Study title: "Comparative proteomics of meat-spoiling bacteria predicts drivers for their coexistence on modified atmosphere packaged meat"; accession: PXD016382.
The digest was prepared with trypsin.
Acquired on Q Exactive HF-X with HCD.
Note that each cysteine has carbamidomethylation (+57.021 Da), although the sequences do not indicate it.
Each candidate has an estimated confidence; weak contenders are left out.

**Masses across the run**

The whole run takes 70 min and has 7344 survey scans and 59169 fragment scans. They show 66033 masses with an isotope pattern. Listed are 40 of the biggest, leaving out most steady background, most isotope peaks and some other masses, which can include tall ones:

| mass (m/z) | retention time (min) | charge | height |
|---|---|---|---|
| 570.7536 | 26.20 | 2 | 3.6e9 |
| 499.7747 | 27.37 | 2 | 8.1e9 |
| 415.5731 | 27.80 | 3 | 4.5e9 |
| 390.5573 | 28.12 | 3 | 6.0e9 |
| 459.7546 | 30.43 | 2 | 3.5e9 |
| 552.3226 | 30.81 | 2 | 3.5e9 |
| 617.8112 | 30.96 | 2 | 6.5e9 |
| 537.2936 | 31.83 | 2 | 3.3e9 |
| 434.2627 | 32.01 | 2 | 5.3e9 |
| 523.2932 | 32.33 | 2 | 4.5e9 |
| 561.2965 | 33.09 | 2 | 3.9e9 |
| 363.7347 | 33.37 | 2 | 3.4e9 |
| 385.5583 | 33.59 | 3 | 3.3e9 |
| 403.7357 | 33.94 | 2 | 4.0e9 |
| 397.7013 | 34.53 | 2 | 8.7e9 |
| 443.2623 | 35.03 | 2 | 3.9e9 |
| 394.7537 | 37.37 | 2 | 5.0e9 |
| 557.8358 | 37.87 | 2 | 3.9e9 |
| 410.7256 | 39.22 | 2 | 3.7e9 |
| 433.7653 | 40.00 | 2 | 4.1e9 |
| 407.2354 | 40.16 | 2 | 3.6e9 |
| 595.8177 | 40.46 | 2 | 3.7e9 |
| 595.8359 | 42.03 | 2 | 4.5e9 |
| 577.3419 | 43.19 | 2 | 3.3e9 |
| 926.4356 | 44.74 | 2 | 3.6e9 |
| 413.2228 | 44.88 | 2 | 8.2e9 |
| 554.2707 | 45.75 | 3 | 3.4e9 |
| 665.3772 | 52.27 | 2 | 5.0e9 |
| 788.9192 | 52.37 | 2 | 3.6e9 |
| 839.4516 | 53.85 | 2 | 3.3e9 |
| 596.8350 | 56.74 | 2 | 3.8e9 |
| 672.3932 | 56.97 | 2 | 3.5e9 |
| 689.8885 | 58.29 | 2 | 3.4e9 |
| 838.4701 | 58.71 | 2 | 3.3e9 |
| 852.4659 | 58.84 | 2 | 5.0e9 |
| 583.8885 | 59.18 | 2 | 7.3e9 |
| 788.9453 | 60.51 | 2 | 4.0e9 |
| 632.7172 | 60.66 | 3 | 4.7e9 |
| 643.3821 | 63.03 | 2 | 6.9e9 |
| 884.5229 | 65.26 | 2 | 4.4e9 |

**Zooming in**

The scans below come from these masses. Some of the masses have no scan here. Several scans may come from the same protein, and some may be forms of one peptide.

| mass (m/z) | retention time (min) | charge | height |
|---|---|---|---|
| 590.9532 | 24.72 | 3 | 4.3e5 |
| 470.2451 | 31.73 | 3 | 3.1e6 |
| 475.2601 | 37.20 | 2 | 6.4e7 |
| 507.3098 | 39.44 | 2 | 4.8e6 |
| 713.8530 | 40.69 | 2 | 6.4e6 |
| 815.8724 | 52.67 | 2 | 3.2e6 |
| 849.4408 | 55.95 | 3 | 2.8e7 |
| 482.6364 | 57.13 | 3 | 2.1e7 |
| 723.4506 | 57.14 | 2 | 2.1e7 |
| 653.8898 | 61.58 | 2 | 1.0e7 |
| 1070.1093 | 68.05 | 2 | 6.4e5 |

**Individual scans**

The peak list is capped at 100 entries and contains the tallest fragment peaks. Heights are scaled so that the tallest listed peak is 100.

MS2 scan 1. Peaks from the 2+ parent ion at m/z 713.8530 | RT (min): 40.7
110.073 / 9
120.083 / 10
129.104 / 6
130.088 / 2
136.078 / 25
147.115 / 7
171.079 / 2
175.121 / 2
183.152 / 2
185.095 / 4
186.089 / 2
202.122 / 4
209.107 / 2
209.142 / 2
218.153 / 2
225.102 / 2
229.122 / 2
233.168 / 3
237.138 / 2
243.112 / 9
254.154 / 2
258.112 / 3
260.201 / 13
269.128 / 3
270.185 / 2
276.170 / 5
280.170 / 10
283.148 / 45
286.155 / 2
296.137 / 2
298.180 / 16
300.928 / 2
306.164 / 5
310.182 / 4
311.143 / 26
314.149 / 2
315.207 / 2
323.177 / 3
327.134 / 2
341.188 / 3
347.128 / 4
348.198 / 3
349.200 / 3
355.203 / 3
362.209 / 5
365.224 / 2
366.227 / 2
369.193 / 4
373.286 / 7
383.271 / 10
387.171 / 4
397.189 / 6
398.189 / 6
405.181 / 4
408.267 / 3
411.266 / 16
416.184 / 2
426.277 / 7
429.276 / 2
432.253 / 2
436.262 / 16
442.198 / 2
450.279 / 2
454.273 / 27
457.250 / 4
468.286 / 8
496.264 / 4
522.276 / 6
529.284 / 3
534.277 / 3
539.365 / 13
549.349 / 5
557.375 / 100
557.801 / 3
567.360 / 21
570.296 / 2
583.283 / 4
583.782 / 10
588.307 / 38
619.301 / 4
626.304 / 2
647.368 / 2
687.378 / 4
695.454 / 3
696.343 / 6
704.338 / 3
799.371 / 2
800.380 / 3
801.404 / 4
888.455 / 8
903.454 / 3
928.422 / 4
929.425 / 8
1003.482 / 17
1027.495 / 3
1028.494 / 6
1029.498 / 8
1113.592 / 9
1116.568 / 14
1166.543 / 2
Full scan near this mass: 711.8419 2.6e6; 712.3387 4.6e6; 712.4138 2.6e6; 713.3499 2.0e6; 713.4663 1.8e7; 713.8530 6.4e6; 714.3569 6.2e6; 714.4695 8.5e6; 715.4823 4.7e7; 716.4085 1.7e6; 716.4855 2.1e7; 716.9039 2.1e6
Peak labels: 147.115 is y1 +K, 362.209 is y3 +SQ, 588.307 is y5 +PE, 687.378 is y6 +V, 888.455 is y8 +SN, 1003.482 is y9 +D, 1116.568 is y10 +I, 311.143 is b2 +YF, 129.104 is y1-H2O, 130.088 is y1-NH3, 570.296 is y5-H2O, 283.148 is a2, 416.184 is internal DSNV, 442.198 is internal PESQ, 120.083 is imm F, 136.078 is imm Y
Top hit: YFIDSNVPESQK, probability 0.90
Source protein: Ribosomal RNA small subunit methyltransferase E (rsmE, A0A1D2LUY4)

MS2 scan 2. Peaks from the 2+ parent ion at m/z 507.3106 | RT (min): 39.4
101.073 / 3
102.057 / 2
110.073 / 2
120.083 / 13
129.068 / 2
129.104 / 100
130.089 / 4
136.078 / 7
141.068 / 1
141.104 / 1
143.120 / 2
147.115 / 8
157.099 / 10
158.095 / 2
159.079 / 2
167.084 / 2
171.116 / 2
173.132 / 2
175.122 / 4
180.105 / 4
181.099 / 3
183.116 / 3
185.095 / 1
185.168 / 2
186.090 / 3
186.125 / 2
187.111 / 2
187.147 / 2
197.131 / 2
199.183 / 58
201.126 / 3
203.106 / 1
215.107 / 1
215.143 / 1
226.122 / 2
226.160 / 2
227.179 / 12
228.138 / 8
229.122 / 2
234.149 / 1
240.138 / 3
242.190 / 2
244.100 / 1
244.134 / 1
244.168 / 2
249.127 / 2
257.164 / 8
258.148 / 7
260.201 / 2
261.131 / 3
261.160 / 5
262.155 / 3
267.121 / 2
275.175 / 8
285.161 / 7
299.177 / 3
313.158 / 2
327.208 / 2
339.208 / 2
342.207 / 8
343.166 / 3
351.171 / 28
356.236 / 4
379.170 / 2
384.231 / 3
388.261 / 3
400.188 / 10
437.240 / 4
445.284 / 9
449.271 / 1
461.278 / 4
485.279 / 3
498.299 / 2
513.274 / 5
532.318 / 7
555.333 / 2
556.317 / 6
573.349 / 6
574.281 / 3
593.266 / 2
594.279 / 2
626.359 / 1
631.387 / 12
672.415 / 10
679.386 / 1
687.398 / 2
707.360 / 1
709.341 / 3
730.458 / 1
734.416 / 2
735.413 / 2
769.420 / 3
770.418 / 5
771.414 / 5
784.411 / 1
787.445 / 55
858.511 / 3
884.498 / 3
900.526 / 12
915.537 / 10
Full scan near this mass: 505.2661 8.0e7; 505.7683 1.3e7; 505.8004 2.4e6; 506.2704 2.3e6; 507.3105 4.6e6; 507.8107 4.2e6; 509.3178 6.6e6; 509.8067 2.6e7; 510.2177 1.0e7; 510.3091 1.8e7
Peak labels: 147.115 is y1 +K, 275.175 is y2 +Q, 388.261 is y3 +I, 445.284 is y4 +G, 573.349 is y5 +Q, 672.415 is y6 +V, 787.445 is y7 +D, 900.526 is y8 +I, 227.179 is b2 +II, 342.207 is b3 +D, 626.359 is b6 +VQG, 129.104 is y1-H2O, 130.089 is y1-NH3, 257.164 is y2-H2O, 258.148 is y2-NH3, 556.317 is y5-NH3, 770.418 is y7-NH3, 199.183 is a2, 285.161 is internal VQG, 299.177 is internal QGI, 343.166 is internal DVQ, 400.188 is internal DVQG, 101.073 is imm Q
Top hit: IIDVQGIQK, probability 0.99
Source protein: tRNA(Ile)-lysidine synthase (tilS, A0A1D2LGT6)

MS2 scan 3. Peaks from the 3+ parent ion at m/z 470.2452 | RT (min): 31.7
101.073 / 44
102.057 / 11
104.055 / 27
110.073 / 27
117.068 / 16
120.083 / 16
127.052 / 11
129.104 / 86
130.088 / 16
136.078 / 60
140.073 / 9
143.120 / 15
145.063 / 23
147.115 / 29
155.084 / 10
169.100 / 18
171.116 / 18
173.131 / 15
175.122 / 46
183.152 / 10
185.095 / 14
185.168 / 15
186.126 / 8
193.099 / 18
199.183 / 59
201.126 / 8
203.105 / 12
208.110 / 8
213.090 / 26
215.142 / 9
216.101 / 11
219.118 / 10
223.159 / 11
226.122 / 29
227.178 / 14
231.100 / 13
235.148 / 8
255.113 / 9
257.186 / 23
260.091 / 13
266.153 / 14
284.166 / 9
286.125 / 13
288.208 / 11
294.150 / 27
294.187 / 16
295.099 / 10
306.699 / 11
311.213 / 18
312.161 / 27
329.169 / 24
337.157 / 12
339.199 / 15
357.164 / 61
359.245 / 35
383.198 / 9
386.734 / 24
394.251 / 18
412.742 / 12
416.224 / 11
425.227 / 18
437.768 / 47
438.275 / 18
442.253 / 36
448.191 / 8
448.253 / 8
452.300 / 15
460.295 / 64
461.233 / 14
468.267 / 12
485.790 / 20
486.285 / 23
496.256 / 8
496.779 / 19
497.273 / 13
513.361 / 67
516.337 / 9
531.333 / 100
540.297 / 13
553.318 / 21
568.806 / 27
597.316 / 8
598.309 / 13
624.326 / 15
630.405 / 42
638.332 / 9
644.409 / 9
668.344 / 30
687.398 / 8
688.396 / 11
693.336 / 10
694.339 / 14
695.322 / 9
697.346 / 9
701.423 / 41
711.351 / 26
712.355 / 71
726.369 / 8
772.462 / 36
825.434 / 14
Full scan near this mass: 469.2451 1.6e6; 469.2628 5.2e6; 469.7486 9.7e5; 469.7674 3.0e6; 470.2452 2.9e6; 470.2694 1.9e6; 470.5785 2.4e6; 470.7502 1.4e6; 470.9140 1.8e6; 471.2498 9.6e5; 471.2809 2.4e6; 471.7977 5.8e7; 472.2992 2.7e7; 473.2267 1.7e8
Peak labels: 175.122 is y1 +R, 513.361 is y4 +PIK, 257.186 is y4++, 701.423 is y6 +GM, 772.462 is y7 +A, 386.734 is y7++, 468.267 is y8++ +Y, 496.779 is y9++ +G, 540.297 is y10++ +S, 568.806 is y11++ +G, 145.063 is b2 +GS, 624.326 is y12-NH3++, 127.052 is b2-H2O, 255.113 is b3-H2O, 117.068 is a2, 101.073 is imm Q, 104.055 is imm M, 136.078 is imm Y
Top hit: GSQGSGYAGMPIKR, probability 0.99
Source protein: tRNA(Ile)-lysidine synthase (tilS, A0A1D2LGT6)

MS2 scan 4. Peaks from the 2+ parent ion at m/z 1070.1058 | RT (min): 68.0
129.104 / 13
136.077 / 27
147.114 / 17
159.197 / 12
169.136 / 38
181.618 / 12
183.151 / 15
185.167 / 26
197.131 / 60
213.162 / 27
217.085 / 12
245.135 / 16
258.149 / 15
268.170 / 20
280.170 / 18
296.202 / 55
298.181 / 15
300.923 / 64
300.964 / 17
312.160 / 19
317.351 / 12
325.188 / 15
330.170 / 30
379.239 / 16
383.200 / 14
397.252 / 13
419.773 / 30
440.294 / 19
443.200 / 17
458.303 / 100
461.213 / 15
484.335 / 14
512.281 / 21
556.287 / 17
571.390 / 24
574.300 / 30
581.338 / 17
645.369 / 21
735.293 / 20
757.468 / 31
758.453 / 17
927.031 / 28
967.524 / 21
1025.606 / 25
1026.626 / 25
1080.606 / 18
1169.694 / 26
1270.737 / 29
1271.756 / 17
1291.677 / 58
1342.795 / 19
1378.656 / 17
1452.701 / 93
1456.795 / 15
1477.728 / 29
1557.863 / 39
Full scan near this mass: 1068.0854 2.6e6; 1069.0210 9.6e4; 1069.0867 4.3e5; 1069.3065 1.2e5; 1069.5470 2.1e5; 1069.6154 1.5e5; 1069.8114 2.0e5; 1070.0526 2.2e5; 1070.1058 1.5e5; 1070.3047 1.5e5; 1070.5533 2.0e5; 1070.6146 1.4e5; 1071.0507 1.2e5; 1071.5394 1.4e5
Peak labels: 147.114 is y1 +K, 458.303 is y4 +PTL, 571.390 is y5 +L, 757.468 is y6 +W, 1169.694 is y10, 1270.737 is y11 +T, 1456.795 is y13 +DA, 1557.863 is y14 +T, 927.031 is y17++ +PVV, 383.200 is b4, 581.338 is b6 +VV, 129.104 is y1-H2O, 440.294 is y4-H2O, 258.149 is a3, 268.170 is internal GIP
Top hit: DGIPVVTDATGEIIWLPTLK at M+1, probability 0.90
Source protein: tRNA(Ile)-lysidine synthase (tilS, A0A1D2LGT6)

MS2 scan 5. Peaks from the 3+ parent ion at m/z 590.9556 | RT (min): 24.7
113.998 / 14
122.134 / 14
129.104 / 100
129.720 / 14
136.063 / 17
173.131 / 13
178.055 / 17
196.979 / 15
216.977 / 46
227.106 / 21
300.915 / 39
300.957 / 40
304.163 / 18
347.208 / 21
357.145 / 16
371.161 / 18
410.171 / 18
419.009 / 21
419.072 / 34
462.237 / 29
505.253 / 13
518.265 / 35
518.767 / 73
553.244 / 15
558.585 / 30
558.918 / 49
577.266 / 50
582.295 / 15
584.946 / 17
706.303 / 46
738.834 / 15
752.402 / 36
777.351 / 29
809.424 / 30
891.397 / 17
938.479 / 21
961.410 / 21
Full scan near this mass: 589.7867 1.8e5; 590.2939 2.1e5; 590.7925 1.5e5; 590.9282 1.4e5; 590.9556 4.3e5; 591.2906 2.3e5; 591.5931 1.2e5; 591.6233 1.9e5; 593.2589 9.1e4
Peak labels: 347.208 is y3 +ATR, 462.237 is y4 +D, 577.266 is y5 +D, 706.303 is y6 +E, 777.351 is y7 +A, 891.397 is y8 +N, 961.410 is y9-NH3, 584.946 is parent-H2O+++
Top hit: LKHVEDASNAEDDATR, probability 0.90
Source protein: tRNA(Ile)-lysidine synthase (tilS, A0A1D2LGT6)

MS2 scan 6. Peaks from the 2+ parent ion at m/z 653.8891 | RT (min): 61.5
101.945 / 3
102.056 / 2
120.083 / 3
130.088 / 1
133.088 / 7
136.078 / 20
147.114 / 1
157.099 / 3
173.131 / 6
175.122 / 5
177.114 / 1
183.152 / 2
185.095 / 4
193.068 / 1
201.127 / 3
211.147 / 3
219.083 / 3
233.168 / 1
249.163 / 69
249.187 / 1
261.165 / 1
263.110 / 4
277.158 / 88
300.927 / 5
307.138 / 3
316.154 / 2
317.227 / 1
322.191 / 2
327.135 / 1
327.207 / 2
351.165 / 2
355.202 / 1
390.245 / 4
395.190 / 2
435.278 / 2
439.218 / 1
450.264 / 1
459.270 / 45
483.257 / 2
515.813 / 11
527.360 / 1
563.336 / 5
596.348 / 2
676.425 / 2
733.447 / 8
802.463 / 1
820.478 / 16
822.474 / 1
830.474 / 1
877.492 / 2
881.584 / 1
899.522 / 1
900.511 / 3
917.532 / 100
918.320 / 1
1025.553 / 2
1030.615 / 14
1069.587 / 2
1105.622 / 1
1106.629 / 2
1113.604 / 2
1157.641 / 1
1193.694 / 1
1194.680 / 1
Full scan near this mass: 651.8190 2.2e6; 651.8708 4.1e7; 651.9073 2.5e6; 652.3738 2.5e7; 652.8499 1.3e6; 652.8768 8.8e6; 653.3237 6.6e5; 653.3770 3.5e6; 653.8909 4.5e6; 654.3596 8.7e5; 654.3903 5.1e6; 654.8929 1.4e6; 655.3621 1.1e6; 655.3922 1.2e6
Peak labels: 175.122 is y1 +R, 322.191 is y2 +F, 435.278 is y3 +L, 563.336 is y4 +Q, 676.425 is y5 +L, 733.447 is y6 +G, 820.478 is y7 +S, 917.532 is y8 +P, 459.270 is y8++, 1030.615 is y9 +L, 515.813 is y9++, 1193.694 is y10 +Y, 277.158 is b2 +LY, 390.245 is b3 +L, 802.463 is y7-H2O, 899.522 is y8-H2O, 900.511 is y8-NH3, 450.264 is y8-H2O++, 249.163 is a2, 157.099 is internal PS-CO, 183.152 is internal LP-CO, 185.095 is internal PS, 211.147 is internal LP, 233.168 is internal LF-CO, 261.165 is internal LF, 355.202 is internal LPSG, 596.348 is internal PSGLQL, 120.083 is imm F, 136.078 is imm Y
Top hit: LYLPSGLQLFR, probability 0.99
Source protein: tRNA(Ile)-lysidine synthase (tilS, A0A1D2LGT6)

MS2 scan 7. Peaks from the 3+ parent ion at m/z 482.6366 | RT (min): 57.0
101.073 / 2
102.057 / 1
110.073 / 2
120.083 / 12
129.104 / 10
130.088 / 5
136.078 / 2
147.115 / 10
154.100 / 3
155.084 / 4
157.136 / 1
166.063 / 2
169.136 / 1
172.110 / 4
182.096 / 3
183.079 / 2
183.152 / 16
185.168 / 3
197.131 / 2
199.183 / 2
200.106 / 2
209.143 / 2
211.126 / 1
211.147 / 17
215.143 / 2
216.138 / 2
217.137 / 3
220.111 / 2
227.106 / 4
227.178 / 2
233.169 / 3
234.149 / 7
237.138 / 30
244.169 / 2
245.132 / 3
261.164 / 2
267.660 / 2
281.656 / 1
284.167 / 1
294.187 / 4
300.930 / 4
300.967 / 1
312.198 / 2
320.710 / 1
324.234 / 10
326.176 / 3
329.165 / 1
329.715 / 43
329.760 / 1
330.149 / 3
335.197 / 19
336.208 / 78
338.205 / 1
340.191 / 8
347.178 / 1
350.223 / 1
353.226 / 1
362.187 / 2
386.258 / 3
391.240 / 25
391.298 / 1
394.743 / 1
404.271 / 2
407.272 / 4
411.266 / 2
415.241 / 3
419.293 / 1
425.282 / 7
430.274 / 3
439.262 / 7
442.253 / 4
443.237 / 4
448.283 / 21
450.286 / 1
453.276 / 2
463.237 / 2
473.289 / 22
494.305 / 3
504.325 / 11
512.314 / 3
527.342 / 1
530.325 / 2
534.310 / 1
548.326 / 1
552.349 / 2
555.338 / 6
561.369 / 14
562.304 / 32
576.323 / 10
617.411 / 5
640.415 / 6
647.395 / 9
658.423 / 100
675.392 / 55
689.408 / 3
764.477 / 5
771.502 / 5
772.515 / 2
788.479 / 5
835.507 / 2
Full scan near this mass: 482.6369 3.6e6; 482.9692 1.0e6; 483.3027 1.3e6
Peak labels: 147.115 is y1 +K, 234.149 is y2 +S, 335.197 is y3 +T, 448.283 is y4 +L, 561.369 is y5 +L, 658.423 is y6 +P, 329.715 is y6++, 771.502 is y7 +L, 386.258 is y7++, 237.138 is b2 +VH, 336.208 is b3 +V, 217.137 is b4++ +P, 562.304 is b5 +E, 281.656 is b5++, 675.392 is b6 +I, 788.479 is b7 +L, 394.743 is b7++, 129.104 is y1-H2O, 130.088 is y1-NH3, 216.138 is y2-H2O, 430.274 is y4-H2O, 640.415 is y6-H2O, 320.710 is y6-H2O++, 209.143 is a2, 534.310 is a5, 647.395 is a6, 169.136 is internal VP-CO, 183.152 is internal LP-CO, 197.131 is internal VP, 199.183 is internal IL-CO, 211.147 is internal LP, 215.143 is internal LT, 227.106 is internal PE, 227.178 is internal IL, 324.234 is internal ILP, 326.176 is internal VPE, 340.191 is internal PEI, 425.282 is internal PLLT, 439.262 is internal VPEI, 453.276 is internal PEIL, 463.237 is internal HVPE, 512.314 is internal PLLTS, 102.057 is imm E, 110.073 is imm H
Top hit: VHVPEILPLLTSK, probability 0.99
Source protein: Ribosomal RNA small subunit methyltransferase E (rsmE, A0A1D2LUY4)
Likely co-fragmented peptide: QAFLLPFK (2+), giving 200.106 is b2, 294.187 is y2, 347.178 is b3, 391.240 is y3, 504.325 is y4, 617.411 is y5, 764.477 is y6

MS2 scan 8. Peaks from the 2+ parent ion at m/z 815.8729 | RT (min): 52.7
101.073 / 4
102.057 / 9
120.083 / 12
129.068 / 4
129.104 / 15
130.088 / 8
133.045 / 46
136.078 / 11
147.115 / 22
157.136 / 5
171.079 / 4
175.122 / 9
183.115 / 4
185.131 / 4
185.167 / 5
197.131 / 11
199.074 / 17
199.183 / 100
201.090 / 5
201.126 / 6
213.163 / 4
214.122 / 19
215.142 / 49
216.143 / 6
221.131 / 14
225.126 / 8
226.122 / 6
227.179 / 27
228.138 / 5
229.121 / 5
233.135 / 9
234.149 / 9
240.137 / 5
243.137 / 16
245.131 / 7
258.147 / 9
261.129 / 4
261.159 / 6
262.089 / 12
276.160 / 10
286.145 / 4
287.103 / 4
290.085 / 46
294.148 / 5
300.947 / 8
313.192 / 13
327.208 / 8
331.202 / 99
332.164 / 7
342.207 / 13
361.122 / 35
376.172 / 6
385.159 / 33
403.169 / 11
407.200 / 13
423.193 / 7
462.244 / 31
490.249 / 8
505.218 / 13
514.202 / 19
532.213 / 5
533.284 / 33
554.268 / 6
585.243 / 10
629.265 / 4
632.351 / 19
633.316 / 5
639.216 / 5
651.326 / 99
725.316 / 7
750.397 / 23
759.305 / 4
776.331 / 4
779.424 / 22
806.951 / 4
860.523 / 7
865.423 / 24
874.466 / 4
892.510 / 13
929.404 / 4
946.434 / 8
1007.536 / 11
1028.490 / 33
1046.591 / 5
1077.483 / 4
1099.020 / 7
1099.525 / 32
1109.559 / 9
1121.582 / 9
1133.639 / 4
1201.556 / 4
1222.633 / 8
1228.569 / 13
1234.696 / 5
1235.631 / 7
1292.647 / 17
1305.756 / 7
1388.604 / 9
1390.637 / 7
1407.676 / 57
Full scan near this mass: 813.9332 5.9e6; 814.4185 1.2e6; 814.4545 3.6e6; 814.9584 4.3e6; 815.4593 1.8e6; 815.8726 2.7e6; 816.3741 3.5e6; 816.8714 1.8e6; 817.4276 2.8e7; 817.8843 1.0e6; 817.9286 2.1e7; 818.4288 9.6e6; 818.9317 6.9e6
Peak labels: 147.115 is y1 +K, 276.160 is y2 +E, 407.200 is y3 +M, 554.268 is y4 +F, 651.326 is y5 +P, 750.397 is y6 +V, 865.423 is y7 +D, 1028.490 is y8 +Y, 1099.525 is y9 +A, 1228.569 is y10 +E, 1388.604 is y11 +C, 243.137 is b2 +EI, 403.169 is b3 +C, 532.213 is b4 +E, 129.104 is y1-H2O, 130.088 is y1-NH3, 258.147 is y2-H2O, 633.316 is y5-H2O, 225.126 is b2-H2O, 385.159 is b3-H2O, 514.202 is b4-H2O, 585.243 is b5-H2O, 102.057 is a1, 215.142 is a2, 361.122 is internal CEA, 376.172 is internal PFM, 505.218 is internal PFME, 120.083 is imm F, 133.045 is imm C(cam), 136.078 is imm Y
Top hit: EICEAYDVPFMEK, probability 0.99
Source protein: tRNA(Ile)-lysidine synthase (tilS, A0A1D2LGT6)

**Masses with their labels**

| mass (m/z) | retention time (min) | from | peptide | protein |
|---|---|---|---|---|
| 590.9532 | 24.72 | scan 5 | LKHVEDASNAEDDATR | tilS |
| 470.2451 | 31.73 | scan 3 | GSQGSGYAGMPIKR | tilS |
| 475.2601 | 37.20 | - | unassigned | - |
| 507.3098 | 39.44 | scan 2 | IIDVQGIQK | tilS |
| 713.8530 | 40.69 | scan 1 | YFIDSNVPESQK | rsmE |
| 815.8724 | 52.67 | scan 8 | EICEAYDVPFMEK | tilS |
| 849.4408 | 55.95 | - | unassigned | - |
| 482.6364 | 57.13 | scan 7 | VHVPEILPLLTSK | rsmE |
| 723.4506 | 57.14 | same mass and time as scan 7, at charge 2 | VHVPEILPLLTSK | rsmE |
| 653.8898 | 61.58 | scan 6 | LYLPSGLQLFR | tilS |
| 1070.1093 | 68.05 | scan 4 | DGIPVVTDATGEIIWLPTLK at M+1 | tilS |

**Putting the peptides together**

- Scans 1 and 7: 2 peptides of Ribosomal RNA small subunit methyltransferase E (rsmE, A0A1D2LUY4). These scans cover residues 4-15 and 143-155 of its 248 residues.
- Scans 2, 3, 4, 5, 6 and 8: 6 peptides of tRNA(Ile)-lysidine synthase (tilS, A0A1D2LGT6). These scans cover residues 72-93, 143-156, 184-199, 309-319 and 421-440 of its 462 residues.